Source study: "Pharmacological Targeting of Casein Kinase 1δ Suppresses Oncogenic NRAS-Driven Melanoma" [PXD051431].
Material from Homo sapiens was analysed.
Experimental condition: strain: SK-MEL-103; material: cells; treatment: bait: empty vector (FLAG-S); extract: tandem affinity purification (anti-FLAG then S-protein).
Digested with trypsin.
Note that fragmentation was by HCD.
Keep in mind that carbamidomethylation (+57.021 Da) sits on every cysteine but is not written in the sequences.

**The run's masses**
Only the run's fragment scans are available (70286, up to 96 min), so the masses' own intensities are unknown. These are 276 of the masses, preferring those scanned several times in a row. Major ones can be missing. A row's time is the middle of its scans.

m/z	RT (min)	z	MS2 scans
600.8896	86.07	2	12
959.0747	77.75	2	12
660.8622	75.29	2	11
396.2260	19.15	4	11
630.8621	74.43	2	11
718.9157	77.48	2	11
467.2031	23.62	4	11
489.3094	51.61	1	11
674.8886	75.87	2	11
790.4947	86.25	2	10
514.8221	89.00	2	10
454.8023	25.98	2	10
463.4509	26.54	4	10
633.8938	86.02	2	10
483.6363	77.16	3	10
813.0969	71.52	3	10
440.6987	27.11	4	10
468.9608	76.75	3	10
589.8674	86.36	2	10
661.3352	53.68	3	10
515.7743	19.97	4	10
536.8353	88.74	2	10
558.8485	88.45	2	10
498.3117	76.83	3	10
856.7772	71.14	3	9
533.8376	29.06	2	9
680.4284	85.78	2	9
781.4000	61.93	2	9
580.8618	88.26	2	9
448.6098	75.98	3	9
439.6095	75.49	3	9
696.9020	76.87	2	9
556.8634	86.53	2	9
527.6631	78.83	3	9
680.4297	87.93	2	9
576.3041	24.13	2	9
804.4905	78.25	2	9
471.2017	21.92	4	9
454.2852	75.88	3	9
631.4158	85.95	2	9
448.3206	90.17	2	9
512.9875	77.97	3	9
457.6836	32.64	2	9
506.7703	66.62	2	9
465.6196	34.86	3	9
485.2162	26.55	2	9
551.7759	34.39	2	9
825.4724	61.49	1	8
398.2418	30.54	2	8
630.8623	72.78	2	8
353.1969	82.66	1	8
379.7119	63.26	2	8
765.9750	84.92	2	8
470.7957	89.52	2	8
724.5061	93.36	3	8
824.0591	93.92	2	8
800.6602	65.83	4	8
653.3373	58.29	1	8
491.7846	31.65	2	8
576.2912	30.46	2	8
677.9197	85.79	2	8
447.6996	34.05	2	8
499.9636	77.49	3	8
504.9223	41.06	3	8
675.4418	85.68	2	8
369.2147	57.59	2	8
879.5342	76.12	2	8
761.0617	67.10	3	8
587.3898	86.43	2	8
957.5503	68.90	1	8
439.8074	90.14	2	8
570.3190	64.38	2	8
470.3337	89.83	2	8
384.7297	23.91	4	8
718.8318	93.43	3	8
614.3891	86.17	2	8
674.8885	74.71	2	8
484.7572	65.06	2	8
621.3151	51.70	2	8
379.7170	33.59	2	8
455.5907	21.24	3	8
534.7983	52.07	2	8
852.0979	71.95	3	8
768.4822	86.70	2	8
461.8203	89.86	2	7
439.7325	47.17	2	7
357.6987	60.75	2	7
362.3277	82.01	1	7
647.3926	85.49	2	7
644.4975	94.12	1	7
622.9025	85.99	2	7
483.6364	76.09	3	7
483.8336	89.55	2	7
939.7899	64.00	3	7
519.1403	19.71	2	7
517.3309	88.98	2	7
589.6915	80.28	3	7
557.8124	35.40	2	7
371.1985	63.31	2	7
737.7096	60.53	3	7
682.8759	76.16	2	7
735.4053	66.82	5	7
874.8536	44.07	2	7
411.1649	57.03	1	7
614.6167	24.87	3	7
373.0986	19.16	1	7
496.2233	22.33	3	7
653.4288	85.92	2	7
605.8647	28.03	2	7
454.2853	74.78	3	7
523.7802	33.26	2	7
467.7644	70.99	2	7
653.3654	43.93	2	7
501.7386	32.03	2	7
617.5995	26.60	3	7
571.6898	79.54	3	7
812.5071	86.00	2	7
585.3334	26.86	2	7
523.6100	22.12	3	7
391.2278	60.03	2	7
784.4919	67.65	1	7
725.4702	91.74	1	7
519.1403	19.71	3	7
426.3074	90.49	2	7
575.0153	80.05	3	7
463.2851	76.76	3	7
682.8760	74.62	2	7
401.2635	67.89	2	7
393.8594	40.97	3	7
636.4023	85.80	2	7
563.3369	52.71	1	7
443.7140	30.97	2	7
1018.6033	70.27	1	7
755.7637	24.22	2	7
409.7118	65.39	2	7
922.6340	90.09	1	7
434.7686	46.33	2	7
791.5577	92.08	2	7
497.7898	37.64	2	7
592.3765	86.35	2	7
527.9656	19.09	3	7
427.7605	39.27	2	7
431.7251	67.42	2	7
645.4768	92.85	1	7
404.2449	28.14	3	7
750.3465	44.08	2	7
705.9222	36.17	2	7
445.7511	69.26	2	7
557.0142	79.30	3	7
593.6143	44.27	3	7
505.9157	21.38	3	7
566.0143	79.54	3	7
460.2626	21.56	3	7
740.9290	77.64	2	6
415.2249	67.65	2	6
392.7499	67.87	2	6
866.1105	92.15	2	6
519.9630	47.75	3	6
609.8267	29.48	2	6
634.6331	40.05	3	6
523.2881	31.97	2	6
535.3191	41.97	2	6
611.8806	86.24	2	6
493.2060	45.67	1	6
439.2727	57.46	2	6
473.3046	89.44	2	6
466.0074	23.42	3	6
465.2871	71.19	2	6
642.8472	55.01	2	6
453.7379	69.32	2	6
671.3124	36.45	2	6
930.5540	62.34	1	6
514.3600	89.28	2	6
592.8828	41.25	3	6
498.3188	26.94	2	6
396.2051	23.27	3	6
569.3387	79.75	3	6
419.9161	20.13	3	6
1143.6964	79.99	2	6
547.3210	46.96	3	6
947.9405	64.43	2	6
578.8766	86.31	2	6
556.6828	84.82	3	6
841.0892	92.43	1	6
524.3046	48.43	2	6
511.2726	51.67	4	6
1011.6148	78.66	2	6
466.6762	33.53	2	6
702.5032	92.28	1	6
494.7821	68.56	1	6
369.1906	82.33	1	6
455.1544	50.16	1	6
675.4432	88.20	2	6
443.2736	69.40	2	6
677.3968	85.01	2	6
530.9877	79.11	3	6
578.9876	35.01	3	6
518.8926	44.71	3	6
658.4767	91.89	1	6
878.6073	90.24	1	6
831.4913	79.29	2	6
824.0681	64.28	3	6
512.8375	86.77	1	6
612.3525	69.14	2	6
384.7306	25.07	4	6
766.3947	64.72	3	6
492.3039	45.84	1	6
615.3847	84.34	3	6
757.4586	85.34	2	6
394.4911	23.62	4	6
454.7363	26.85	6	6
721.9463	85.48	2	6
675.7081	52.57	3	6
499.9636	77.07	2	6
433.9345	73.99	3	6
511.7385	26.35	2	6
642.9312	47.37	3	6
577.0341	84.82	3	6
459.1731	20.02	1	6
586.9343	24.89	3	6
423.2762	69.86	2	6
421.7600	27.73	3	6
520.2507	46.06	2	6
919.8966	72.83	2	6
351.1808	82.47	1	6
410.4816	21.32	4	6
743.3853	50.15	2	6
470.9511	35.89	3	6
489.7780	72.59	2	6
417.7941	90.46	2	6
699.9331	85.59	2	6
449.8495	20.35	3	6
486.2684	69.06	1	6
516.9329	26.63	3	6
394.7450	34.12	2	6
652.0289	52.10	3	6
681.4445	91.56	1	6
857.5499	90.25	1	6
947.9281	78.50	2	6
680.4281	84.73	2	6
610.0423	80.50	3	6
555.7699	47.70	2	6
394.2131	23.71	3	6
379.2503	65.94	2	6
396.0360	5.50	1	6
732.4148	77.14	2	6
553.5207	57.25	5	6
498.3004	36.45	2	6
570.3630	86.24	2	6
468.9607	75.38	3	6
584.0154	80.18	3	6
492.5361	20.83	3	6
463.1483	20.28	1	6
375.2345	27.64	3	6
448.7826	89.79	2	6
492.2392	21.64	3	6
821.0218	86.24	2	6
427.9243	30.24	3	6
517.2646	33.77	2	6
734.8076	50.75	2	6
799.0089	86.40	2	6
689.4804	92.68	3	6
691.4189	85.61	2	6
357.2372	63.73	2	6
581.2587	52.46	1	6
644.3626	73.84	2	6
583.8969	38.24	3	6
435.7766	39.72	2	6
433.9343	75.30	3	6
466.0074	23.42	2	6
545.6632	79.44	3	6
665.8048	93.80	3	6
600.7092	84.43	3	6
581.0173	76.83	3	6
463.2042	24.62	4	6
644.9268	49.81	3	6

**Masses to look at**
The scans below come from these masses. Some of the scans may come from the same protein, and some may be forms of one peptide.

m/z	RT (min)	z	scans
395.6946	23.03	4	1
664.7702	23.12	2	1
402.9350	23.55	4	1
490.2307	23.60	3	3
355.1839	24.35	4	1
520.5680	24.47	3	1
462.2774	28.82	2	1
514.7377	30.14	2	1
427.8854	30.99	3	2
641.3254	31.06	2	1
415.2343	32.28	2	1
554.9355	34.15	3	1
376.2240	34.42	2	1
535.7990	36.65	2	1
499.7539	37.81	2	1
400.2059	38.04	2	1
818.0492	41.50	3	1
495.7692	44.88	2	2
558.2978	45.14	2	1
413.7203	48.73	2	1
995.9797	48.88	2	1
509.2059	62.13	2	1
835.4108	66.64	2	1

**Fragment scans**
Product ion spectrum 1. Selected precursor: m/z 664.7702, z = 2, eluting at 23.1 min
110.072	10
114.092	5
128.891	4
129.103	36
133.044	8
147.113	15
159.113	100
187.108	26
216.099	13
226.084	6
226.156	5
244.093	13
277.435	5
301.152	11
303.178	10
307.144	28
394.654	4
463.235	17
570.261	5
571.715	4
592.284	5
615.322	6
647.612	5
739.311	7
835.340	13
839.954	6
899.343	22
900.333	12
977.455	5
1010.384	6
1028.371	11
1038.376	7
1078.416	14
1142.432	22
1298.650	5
Peptide candidates:
1) SVNECM(+15.99)EGVCK (99%)
Source protein: Enhancer of rudimentary homolog (ERH, P84090)
Matched peaks:
147.113,y1
307.144,y2
463.235,y4
592.284,y5
739.311,y6
899.343,y7
1142.432,y9
571.715,y9^2
187.108,b2
301.152,b3
129.103,y1-H2O
835.340,y7-CH4SO
1010.384,y8-H2O
159.113,a2
216.099,internal-NE-CO
226.084,internal-NE-H2O
244.093,internal-NE
133.044,C(cam) immonium

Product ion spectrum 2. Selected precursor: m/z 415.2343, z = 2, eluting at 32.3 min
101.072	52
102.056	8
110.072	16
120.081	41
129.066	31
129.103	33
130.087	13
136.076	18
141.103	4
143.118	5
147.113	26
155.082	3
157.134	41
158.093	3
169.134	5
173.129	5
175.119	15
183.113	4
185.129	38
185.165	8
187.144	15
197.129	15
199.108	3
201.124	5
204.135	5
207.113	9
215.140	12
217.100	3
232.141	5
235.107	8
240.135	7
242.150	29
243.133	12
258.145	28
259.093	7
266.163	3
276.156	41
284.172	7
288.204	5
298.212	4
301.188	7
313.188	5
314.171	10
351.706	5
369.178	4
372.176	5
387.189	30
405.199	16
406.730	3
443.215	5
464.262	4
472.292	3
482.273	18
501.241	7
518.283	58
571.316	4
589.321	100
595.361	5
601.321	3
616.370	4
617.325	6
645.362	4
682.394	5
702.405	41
Peptide candidates:
1) FSIPTHK (80%)
Source protein: Far upstream element-binding protein 2 (KHSRP, Q92945), if the peptide is right
Matched peaks:
147.113,y1
284.172,y2
482.273,y4
595.361,y5
682.394,y6
235.107,b2
129.103,y1-H2O
130.087,y1-NH3
266.163,y2-H2O
464.262,y4-H2O
217.100,b2-H2O
207.113,a2
110.072,H immonium
120.081,F immonium

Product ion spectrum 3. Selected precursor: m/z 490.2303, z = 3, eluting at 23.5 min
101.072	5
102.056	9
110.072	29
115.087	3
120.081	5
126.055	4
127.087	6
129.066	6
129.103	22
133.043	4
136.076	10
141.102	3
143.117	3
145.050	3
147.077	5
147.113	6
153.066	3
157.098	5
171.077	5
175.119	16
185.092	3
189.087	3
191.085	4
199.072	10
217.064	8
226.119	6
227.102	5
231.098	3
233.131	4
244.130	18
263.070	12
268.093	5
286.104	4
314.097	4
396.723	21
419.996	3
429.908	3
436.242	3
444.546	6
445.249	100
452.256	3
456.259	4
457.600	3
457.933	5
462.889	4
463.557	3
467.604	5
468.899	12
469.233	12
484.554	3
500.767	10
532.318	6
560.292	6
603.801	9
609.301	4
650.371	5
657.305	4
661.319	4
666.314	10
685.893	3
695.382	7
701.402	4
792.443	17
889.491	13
Peptide candidates:
1) M(+15.99)DSTEPPYSQK(+14.02)R (85%)
Source protein: Elongation factor 1-alpha 1 (EEF1A1, P68104) (or a close relative)
Matched peaks:
175.119,y1
532.318,y4
695.382,y5
792.443,y6
396.723,y6^2
889.491,y7
445.249,y7^2
560.292,y9^2
603.801,y10^2
661.319,y11^2
263.070,b2
436.242,y7-H2O^2
500.767,y8-H2O^2
199.072,b2-CH4SO
286.104,b3-CH4SO
468.899,precursor-CH4SO^3
484.554,precursor-NH3^3
171.077,internal-ST-H2O
189.087,internal-ST
227.102,internal-EP
231.098,internal-TE
101.072,Q immonium
102.056,E immonium
136.076,Y immonium
469.233,precursor-CH4SO^3 13C

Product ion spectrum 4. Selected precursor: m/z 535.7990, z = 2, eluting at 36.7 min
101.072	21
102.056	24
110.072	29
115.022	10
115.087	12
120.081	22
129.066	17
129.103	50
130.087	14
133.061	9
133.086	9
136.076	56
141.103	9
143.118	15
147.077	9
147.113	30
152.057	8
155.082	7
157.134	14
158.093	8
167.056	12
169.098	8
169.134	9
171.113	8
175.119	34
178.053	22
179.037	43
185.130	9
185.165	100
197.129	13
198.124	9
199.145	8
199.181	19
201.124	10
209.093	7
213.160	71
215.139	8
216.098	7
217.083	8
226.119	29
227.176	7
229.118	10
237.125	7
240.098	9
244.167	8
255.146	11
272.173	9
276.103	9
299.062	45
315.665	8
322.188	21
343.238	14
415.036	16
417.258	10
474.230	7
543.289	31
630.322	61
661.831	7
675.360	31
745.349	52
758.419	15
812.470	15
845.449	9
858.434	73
Peptide candidates:
1) VLLDSPSSPR (99%)
Source protein: LIM domain-containing protein 1 (LIMD1, Q9UGP4)
Matched peaks:
175.119,y1
272.173,y2
543.289,y5
630.322,y6
315.665,y6^2
745.349,y7
858.434,y8
213.160,b2
158.093,y1-NH3
255.146,y2-NH3
185.165,a2

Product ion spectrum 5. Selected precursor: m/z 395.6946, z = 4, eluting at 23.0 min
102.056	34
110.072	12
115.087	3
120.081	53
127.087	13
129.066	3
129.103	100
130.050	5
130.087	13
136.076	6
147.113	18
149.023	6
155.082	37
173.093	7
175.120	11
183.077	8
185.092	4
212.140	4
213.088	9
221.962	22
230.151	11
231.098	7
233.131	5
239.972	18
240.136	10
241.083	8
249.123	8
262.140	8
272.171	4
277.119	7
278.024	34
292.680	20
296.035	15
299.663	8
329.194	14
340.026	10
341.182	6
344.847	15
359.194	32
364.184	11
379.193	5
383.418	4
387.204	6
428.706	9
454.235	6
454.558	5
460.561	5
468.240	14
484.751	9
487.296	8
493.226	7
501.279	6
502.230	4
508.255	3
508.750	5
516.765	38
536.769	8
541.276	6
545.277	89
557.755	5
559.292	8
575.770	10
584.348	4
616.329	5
Peptide candidates:
1) EATKFEEEEKPDK (99%)
Source protein: Protein PRRC2B (PRRC2B, Q5JSZ5)
Matched peaks:
147.113,y1
262.140,y2
359.194,y3
487.296,y4
616.329,y5
502.230,y8^2
575.770,y9^2
460.561,y11^3
129.103,y1-H2O
130.087,y1-NH3
341.182,y3-H2O
299.663,y5-H2O^2
364.184,y6-H2O^2
428.706,y7-H2O^2
493.226,y8-H2O^2
183.077,b2-H2O
559.292,b5-H2O
102.056,a1
173.093,a2
120.081,F immonium

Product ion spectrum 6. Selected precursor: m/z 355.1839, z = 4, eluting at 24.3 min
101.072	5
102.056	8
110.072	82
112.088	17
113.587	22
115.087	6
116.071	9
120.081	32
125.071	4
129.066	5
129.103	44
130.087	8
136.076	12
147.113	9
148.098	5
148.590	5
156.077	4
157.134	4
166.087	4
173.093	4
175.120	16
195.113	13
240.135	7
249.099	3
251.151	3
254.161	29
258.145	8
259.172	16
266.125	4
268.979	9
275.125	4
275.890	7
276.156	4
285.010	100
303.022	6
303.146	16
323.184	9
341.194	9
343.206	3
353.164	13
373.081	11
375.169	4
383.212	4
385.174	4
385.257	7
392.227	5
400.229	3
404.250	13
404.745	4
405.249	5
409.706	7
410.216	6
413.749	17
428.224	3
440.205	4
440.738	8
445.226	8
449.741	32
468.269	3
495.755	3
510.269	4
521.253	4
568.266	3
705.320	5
Peptide candidates:
1) RPSSTALHQHHF (99%)
Source protein: LIM domain-containing protein 1 (LIMD1, Q9UGP4)
Matched peaks:
166.087,y1
303.146,y2
440.205,y3
568.266,y4
705.320,y5
353.164,y5^2
409.706,y6^2
445.226,y7^2
495.755,y8^2
254.161,b2
341.194,b3
428.224,b4
323.184,b3-H2O
410.216,b4-H2O
400.229,a4
101.072,Q immonium
110.072,H immonium
112.088,R-NH3 immonium
120.081,F immonium

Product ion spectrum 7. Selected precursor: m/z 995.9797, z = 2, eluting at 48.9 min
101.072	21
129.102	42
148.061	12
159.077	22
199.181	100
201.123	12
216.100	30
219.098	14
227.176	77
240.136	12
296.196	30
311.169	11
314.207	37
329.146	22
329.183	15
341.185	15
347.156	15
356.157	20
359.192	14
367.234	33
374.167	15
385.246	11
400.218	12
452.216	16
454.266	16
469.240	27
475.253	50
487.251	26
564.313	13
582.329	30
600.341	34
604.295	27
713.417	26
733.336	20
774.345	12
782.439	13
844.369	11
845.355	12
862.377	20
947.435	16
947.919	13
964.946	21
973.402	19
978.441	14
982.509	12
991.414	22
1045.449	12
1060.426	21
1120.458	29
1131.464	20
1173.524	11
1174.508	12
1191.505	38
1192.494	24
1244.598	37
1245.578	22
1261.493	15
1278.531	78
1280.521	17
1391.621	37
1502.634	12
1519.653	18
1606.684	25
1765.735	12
Peptide candidates:
1) LLSASQLSAEEEEEKQAE (99%)
Source protein: Homeobox protein Hox-B6 (HOXB6, P17509)
Matched peaks:
148.061,y1
219.098,y2
347.156,y3
475.253,y4
604.295,y5
733.336,y6
862.377,y7
991.414,y8
1120.458,y9
1191.505,y10
1278.531,y11
1391.621,y12
1519.653,y13
1606.684,y14
227.176,b2
314.207,b3
385.246,b4
600.341,b6
713.417,b7
329.146,y3-H2O
844.369,y7-H2O
845.355,y7-NH3
973.402,y8-H2O
1261.493,y11-NH3
1502.634,y13-NH3
296.196,b3-H2O
367.234,b4-H2O
454.266,b5-H2O
582.329,b6-H2O
782.439,b8-H2O
982.509,b10-H2O
199.181,a2
159.077,internal-SA
201.123,internal-LS
216.100,internal-SQ
311.169,internal-SQL-H2O
329.183,internal-SQL
359.192,internal-LSAS
374.167,internal-SASQ
400.218,internal-ASQL
101.072,Q immonium

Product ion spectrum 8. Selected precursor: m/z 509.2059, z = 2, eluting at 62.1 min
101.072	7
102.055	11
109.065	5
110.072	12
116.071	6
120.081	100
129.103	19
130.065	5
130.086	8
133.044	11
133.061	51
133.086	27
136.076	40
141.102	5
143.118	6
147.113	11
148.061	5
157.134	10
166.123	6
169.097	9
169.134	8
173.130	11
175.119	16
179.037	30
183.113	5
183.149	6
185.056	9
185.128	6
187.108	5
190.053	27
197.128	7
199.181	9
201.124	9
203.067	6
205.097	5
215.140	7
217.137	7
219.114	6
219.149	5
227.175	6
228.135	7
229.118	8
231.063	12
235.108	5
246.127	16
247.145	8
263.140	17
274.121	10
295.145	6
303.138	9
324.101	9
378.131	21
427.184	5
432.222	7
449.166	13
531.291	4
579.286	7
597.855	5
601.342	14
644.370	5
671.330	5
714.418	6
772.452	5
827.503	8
Peptide candidates:
1) DDFAYCLN (90%)
Source protein: Four and a half LIM domains protein 2 (FHL2, Q14192)
Matched peaks:
133.061,y1
231.063,b2
378.131,b3
449.166,b4
228.135,y2-H2O
229.118,y2-NH3
203.067,a2
120.081,F immonium
133.044,C(cam) immonium
136.076,Y immonium

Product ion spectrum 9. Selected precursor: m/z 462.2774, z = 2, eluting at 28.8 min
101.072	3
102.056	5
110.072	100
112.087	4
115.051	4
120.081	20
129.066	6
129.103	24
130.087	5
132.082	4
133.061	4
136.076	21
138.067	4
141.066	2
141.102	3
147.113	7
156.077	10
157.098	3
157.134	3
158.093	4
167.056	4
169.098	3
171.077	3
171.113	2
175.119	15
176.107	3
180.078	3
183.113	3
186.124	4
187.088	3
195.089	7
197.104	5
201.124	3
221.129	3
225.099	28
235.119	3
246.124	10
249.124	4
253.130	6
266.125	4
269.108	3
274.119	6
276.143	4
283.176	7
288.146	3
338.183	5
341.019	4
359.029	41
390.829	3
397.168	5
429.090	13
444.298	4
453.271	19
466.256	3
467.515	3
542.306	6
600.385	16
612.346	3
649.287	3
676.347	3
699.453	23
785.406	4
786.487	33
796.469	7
Peptide candidates:
1) HSVGVVIGR (99%)
Source protein: Far upstream element-binding protein 2 (KHSRP, Q92945)
Matched peaks:
175.119,y1
444.298,y4
600.385,y6
699.453,y7
786.487,y8
225.099,b2
158.093,y1-NH3
197.104,a2
453.271,precursor-H2O^2
129.103,internal-VG-CO
157.098,internal-VG
171.113,internal-IG
110.072,H immonium
112.087,R-NH3 immonium

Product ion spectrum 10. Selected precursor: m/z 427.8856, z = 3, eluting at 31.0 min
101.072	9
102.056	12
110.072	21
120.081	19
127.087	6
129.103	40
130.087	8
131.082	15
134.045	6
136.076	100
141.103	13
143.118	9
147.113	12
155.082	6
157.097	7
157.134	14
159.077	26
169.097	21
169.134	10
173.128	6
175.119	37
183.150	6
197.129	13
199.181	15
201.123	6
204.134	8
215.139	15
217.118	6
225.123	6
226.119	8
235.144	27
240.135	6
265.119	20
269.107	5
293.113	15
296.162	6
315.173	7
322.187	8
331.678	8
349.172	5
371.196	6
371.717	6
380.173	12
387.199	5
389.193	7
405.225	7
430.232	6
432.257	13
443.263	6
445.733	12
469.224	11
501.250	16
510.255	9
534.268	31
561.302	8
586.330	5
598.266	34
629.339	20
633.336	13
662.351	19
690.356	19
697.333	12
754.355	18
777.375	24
Peptide candidates:
1) VYELDTEKER (99%)
Source protein: E3 ubiquitin-protein ligase RNF113A (RNF113A, O15541)
Matched peaks:
175.119,y1
432.257,y3
561.302,y4
662.351,y5
331.678,y5^2
777.375,y6
389.193,y6^2
445.733,y7^2
510.255,y8^2
501.250,y8-H2O^2
235.144,a2
102.056,E immonium
136.076,Y immonium

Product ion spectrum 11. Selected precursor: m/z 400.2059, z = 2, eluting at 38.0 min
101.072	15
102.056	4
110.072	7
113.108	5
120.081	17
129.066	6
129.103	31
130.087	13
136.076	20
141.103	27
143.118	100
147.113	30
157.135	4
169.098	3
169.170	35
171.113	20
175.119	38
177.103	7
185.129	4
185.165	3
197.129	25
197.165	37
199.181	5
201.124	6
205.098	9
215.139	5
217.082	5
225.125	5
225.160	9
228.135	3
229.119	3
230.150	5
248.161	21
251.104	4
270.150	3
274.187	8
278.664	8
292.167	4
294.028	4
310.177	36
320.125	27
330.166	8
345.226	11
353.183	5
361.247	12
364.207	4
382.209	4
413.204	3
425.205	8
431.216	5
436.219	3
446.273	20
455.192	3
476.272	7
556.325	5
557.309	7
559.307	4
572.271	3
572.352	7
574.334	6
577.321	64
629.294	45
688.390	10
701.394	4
Peptide candidates:
1) AVGFDYK (98%)
Source protein: Src substrate cortactin (CTTN, Q14247) (or a close relative)
Matched peaks:
147.113,y1
310.177,y2
425.205,y3
572.271,y4
629.294,y5
171.113,b2
228.135,b3
129.103,y1-H2O
130.087,y1-NH3
292.167,y2-H2O
143.118,a2
320.125,internal-GFD
120.081,F immonium
136.076,Y immonium

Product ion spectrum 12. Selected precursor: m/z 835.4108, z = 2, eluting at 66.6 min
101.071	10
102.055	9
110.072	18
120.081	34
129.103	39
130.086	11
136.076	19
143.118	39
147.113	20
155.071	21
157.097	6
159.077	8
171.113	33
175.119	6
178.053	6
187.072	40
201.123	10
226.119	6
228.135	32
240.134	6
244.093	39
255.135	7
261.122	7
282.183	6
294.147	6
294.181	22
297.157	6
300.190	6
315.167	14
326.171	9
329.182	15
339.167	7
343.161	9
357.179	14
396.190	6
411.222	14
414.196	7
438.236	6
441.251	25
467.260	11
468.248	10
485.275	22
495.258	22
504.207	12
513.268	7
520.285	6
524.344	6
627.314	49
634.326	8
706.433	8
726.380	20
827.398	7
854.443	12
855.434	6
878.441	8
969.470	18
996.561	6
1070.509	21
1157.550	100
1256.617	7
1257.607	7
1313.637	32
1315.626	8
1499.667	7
Peptide candidates:
1) GLGEGVSTDQVGEFFK (99%)
Source protein: TATA-binding protein-associated factor 2N (TAF15, Q92804)
Matched peaks:
147.113,y1
294.181,y2
441.251,y3
627.314,y5
726.380,y6
854.443,y7
969.470,y8
1070.509,y9
1157.550,y10
1256.617,y11
1313.637,y12
171.113,b2
228.135,b3
357.179,b4
414.196,b5
513.268,b6
129.103,y1-H2O
130.086,y1-NH3
339.167,b4-H2O
396.190,b5-H2O
495.258,b6-H2O
143.118,a2
329.182,a4
485.275,a6
157.097,internal-GV
159.077,internal-GE-CO
187.072,internal-GE
244.093,internal-DQ
343.161,internal-DQV
101.071,Q immonium
102.055,E immonium
120.081,F immonium

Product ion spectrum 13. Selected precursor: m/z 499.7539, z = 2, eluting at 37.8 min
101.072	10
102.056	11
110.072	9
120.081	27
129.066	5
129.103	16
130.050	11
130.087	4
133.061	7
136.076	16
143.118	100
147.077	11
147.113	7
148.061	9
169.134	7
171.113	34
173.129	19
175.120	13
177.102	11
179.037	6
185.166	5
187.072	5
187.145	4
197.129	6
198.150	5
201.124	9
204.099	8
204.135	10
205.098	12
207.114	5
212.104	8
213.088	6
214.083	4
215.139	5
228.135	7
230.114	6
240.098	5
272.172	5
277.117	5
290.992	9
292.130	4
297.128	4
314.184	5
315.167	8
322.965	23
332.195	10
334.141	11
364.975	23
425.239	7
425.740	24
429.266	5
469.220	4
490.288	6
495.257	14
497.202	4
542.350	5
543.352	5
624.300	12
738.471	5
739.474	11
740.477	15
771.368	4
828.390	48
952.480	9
Peptide candidates:
1) AVGFEYQGK (99%)
Source protein: Src substrate cortactin (CTTN, Q14247)
Matched peaks:
147.113,y1
204.135,y2
332.195,y3
495.257,y4
624.300,y5
771.368,y6
828.390,y7
171.113,b2
228.135,b3
129.103,y1-H2O
130.087,y1-NH3
314.184,y3-H2O
315.167,y3-NH3
143.118,a2
177.102,internal-GF-CO
205.098,internal-GF
277.117,internal-FE
292.130,internal-YQ
334.141,internal-GFE
497.202,internal-GFEY
101.072,Q immonium
102.056,E immonium
120.081,F immonium
136.076,Y immonium

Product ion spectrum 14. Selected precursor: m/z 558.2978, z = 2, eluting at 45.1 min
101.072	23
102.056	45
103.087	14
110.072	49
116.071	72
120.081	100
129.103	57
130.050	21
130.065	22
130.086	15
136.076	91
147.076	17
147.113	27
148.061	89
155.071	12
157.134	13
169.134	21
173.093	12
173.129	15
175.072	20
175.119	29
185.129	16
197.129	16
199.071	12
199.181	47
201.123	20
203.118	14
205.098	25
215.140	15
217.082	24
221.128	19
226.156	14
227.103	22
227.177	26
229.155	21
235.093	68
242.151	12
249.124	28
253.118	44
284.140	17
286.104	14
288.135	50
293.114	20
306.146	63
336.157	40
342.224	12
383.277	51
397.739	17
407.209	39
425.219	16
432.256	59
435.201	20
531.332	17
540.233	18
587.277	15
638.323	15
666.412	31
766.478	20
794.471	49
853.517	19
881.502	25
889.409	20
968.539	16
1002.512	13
Peptide candidates:
1) ILRPWQSSE (99%)
Source protein: Splicing factor 1 (SF1, Q15637)
Matched peaks:
148.061,y1
235.093,y2
1002.512,y8
227.177,b2
383.277,b3
666.412,b5
794.471,b6
397.739,b6^2
881.502,b7
968.539,b8
130.050,y1-H2O
217.082,y2-H2O
199.181,a2
766.478,a6
101.072,Q immonium
102.056,E immonium

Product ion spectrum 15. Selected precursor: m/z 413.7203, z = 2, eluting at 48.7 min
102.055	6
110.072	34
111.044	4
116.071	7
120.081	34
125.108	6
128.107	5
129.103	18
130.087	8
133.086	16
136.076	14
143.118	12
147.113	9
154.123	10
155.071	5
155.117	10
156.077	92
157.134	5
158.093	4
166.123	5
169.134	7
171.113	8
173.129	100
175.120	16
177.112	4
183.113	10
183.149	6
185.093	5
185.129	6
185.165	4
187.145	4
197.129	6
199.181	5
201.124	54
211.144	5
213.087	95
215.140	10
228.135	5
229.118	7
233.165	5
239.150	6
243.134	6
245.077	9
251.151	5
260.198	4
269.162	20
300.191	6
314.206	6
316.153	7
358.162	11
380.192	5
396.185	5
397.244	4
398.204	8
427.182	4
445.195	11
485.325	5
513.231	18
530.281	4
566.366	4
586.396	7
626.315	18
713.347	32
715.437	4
Peptide candidates:
1) LSLDELH (99%)
Source protein: Sodium/potassium-transporting ATPase subunit alpha-1 (ATP1A1, P05023)
Matched peaks:
156.077,y1
269.162,y2
398.204,y3
513.231,y4
626.315,y5
713.347,y6
201.124,b2
314.206,b3
251.151,y2-H2O
380.192,y3-H2O
183.113,b2-H2O
173.129,a2
215.140,internal-EL-CO
229.118,internal-LD
243.134,internal-EL
245.077,internal-DE
316.153,internal-SLD
358.162,internal-LDE
445.195,internal-SLDE
102.055,E immonium
110.072,H immonium

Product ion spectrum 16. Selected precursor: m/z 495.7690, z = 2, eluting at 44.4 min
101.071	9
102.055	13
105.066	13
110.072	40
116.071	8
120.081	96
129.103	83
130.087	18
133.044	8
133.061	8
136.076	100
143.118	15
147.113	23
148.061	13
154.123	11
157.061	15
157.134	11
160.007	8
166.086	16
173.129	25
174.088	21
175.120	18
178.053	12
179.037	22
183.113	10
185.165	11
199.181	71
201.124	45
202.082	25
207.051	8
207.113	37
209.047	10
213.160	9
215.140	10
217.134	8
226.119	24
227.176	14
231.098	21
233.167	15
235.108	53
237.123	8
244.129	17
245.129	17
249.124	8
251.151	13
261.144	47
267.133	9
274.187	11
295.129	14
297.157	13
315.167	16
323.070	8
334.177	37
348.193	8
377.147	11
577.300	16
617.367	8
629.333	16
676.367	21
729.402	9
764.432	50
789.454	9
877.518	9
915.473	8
Peptide candidates:
1) NSLVDKPFA (70%)
Source protein: Four and a half LIM domains protein 2 (FHL2, Q14192), if the peptide is right
Matched peaks:
237.123,y2
334.177,y3
577.300,y5
676.367,y6
789.454,y7
202.082,b2
315.167,b3
297.157,b3-H2O
174.088,a2
120.081,F immonium

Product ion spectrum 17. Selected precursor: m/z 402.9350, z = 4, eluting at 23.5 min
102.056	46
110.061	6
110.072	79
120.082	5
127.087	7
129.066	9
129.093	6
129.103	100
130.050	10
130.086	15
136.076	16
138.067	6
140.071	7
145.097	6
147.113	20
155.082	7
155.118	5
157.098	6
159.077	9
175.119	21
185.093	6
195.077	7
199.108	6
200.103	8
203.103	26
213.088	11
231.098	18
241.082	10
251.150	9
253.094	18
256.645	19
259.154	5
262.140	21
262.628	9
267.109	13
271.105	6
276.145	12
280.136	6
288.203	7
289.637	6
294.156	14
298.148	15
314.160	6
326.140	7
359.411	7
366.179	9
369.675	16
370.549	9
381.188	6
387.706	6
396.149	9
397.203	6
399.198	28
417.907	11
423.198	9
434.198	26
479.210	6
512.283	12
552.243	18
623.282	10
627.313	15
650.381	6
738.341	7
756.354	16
Peptide candidates:
1) GVHEEATEEDIHDK (99%)
Source protein: RNA-binding protein 8A (RBM8A, Q9Y5S9)
Matched peaks:
147.113,y1
262.140,y2
399.198,y3
200.103,y3^2
512.283,y4
256.645,y4^2
627.313,y5
314.160,y5^2
756.354,y6
157.098,b2
294.156,b3
423.198,b4
552.243,b5
623.282,b6
130.086,y1-NH3
381.188,y3-H2O
738.341,y6-H2O
369.675,y6-H2O^2
434.198,y7-H2O^2
276.145,b3-H2O
129.103,a2
203.103,internal-TE-CO
213.088,internal-TE-H2O
231.098,internal-TE
251.150,internal-IH
253.094,internal-HD
267.109,internal-HE
366.179,internal-VHE
396.149,internal-HEE
102.056,E immonium
110.072,H immonium

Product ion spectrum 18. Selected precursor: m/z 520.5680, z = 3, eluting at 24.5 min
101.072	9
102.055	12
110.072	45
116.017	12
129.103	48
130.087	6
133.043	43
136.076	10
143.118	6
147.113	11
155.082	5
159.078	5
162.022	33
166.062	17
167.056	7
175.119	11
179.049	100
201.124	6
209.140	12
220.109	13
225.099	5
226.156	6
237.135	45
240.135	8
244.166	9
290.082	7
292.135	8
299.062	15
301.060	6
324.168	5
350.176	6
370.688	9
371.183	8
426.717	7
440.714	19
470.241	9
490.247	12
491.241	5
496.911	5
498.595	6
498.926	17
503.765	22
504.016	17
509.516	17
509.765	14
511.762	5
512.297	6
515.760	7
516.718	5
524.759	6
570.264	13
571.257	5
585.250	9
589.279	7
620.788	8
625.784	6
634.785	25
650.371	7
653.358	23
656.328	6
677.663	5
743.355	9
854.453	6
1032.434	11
Peptide candidates:
1) VHSQGPHHVCELC (99%)
Source protein: Myc-associated zinc finger protein (MAZ, P56270)
Matched peaks:
179.049,y1
292.135,y2
237.135,b2
324.168,b3
743.355,b7
440.714,b8^2
490.247,b9^2
570.264,b10^2
634.785,b11^2
491.241,b5-H2O
589.279,b6-NH3
625.784,b11-H2O^2
209.140,a2
101.072,Q immonium
102.055,E immonium
110.072,H immonium
133.043,C(cam) immonium

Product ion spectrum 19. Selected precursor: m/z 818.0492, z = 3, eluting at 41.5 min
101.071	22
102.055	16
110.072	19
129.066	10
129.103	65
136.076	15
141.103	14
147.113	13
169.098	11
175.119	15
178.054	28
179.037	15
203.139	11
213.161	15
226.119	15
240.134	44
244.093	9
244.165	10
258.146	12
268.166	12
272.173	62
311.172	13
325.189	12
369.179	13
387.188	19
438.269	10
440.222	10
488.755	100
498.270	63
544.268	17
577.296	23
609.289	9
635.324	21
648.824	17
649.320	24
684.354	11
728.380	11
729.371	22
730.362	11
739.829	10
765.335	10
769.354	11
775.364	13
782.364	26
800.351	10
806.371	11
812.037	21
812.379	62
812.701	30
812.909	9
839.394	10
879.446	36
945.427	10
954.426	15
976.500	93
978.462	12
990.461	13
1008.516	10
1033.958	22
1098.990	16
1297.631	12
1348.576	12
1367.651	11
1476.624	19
Peptide candidates:
1) EKESACALSGADEQPPFHPEPR (99%)
Source protein: Homeobox protein Hox-B6 (HOXB6, P17509)
Matched peaks:
175.119,y1
272.173,y2
498.270,y4
635.324,y5
879.446,y7
440.222,y7^2
976.500,y8
488.755,y8^2
782.364,y14^2
954.426,y17^2
258.146,b2
387.188,b3
1348.576,b13
1476.624,b14
544.268,y9-NH3^2
945.427,y17-H2O^2
240.134,b2-H2O
369.179,b3-H2O
102.055,a1
812.037,precursor-H2O^3
812.379,precursor-NH3^3
129.066,internal-GA
226.119,internal-QP
244.093,internal-GAD
101.071,Q immonium
110.072,H immonium

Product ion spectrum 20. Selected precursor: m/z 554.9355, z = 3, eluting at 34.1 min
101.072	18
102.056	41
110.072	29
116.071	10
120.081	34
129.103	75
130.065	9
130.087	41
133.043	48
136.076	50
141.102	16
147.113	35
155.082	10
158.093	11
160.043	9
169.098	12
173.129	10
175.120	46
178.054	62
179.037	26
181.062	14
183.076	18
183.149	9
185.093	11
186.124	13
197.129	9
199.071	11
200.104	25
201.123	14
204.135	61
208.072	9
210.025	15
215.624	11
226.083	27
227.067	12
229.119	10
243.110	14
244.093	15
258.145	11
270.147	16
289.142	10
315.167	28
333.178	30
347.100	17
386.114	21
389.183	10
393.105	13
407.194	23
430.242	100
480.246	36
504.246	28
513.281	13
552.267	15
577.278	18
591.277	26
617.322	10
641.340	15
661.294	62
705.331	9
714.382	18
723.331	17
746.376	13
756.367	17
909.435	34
Peptide candidates:
1) KYDPPLEDGAM(+15.99)PSAR (99%)
Source protein: F-actin-capping protein subunit beta (CAPZB, P47756)
Matched peaks:
175.120,y1
430.242,y4
215.624,y4^2
577.278,y5
289.142,y5^2
705.331,y7
407.194,b3
504.246,b4
714.382,b6
158.093,y1-NH3
513.281,y5-CH4SO
641.340,y7-CH4SO
756.367,y8-CH4SO
389.183,b3-H2O
244.093,internal-DGA
552.267,internal-PPLED
102.056,E immonium
136.076,Y immonium

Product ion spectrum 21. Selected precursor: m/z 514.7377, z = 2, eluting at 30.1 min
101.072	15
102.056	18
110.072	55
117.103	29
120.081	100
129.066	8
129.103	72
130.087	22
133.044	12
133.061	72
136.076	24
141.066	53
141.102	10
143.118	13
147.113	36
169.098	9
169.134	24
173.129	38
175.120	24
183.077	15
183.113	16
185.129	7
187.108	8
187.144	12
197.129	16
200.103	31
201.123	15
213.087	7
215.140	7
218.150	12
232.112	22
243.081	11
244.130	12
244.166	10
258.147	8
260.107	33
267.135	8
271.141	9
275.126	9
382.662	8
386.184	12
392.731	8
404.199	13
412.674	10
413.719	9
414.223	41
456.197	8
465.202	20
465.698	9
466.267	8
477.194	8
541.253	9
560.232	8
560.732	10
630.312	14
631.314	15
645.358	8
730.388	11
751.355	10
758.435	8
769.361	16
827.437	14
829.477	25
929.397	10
Peptide candidates:
1) VCVEHHTF (80%)
Source protein: Band 4.1-like protein 2 (EPB41L2, O43491) (or a close relative), if the peptide is right
Matched peaks:
267.135,y2
541.253,y4
769.361,y6
929.397,y7
465.202,y7^2
260.107,b2
386.184,y3-H2O
751.355,y6-H2O
456.197,y7-H2O^2
232.112,a2
102.056,E immonium
110.072,H immonium
120.081,F immonium
133.044,C(cam) immonium

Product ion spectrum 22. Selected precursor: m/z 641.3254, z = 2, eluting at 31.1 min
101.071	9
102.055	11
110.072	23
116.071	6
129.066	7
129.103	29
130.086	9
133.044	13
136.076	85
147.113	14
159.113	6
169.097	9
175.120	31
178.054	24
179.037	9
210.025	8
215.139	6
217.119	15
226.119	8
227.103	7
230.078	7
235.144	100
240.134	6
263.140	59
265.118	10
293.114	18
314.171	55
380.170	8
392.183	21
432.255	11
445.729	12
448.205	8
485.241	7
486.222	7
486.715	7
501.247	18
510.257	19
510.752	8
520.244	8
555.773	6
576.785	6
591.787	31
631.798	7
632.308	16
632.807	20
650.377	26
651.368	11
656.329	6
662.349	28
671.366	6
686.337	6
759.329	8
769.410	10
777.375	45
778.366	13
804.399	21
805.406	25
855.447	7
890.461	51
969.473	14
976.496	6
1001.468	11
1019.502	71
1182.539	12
Same neutral mass as scan 10, in a different charge state and at about the same time. Shared peaks include that scan's y1, y3, y5, y6, y7^2 and y8^2.
Peptide candidates:
1) VYELDTEKER (99%)
Source protein: E3 ubiquitin-protein ligase RNF113A (RNF113A, O15541)
Matched peaks:
175.120,y1
432.255,y3
662.349,y5
777.375,y6
890.461,y7
445.729,y7^2
1019.502,y8
510.257,y8^2
591.787,y9^2
263.140,b2
392.183,b3
501.247,y8-H2O^2
235.144,a2
632.807,precursor-NH3^2
265.118,internal-YE-CO
293.114,internal-YE
102.055,E immonium
136.076,Y immonium

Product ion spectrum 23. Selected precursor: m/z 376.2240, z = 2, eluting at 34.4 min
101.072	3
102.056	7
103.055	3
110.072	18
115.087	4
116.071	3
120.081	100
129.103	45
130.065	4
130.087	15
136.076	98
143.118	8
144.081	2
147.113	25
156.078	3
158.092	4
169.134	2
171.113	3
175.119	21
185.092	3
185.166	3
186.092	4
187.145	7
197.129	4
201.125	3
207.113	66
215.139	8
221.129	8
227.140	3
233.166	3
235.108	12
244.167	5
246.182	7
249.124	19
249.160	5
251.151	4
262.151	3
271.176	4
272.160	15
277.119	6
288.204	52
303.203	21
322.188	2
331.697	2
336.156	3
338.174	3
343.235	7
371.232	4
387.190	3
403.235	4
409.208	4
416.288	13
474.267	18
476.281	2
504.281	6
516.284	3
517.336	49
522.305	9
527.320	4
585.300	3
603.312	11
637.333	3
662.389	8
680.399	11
Peptide candidates:
1) AYTLGVK (99%)
Source protein: Elongation factor 1-alpha 1 (EEF1A1, P68104) (or a close relative)
Matched peaks:
147.113,y1
246.182,y2
303.203,y3
416.288,y4
517.336,y5
680.399,y6
235.108,b2
336.156,b3
129.103,y1-H2O
130.087,y1-NH3
662.389,y6-H2O
331.697,y6-H2O^2
207.113,a2
143.118,internal-LG-CO
171.113,internal-LG
187.145,internal-TL-CO
197.129,internal-TL-H2O
215.139,internal-TL
272.160,internal-TLG
371.232,internal-TLGV
136.076,Y immonium

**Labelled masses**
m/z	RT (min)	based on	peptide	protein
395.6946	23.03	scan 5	EATKFEEEEKPDK	PRRC2B
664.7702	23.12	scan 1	SVNECM(+15.99)EGVCK	ERH
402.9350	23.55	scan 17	GVHEEATEEDIHDK	RBM8A
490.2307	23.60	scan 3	M(+15.99)DSTEPPYSQK(+14.02)R	EEF1A1 (or a close relative)
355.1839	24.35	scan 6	RPSSTALHQHHF	LIMD1
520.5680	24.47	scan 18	VHSQGPHHVCELC	MAZ
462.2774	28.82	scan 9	HSVGVVIGR	KHSRP
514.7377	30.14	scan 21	VCVEHHTF (uncertain)	EPB41L2 (or a close relative), if the peptide is right
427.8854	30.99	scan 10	VYELDTEKER	RNF113A
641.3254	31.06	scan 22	VYELDTEKER	RNF113A
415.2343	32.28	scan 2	FSIPTHK (uncertain)	KHSRP, if the peptide is right
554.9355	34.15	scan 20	KYDPPLEDGAM(+15.99)PSAR	CAPZB
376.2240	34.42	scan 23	AYTLGVK	EEF1A1 (or a close relative)
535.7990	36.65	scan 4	VLLDSPSSPR	LIMD1
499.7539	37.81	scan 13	AVGFEYQGK	CTTN
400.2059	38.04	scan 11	AVGFDYK	CTTN (or a close relative)
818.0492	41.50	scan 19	EKESACALSGADEQPPFHPEPR	HOXB6
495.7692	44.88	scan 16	NSLVDKPFA (uncertain)	FHL2, if the peptide is right
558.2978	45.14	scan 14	ILRPWQSSE	SF1
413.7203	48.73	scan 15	LSLDELH	ATP1A1
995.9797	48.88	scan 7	LLSASQLSAEEEEEKQAE	HOXB6
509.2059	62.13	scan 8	DDFAYCLN	FHL2
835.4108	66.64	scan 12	GLGEGVSTDQVGEFFK	TAF15

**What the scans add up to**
- Scans 3 and 23: 2 peptides of Elongation factor 1-alpha 1 (EEF1A1, P68104). These scans cover residues 140-146 and 155-166 of its 462 residues. Each could also come from a close relative.
- Scans 4 and 6: 2 peptides of LIM domain-containing protein 1 (LIMD1, Q9UGP4). These scans cover residues 417-426 and 665-676 of its 676 residues.
- Scans 7 and 19: 2 peptides of Homeobox protein Hox-B6 (HOXB6, P17509). These scans cover residues 83-104 and 207-224 of its 224 residues.
- Scans 11 and 13: 2 peptides of Src substrate cortactin (CTTN, Q14247). These scans cover residues 136-144 and 284-290 of its 550 residues. 1 of the peptides could also come from a close relative.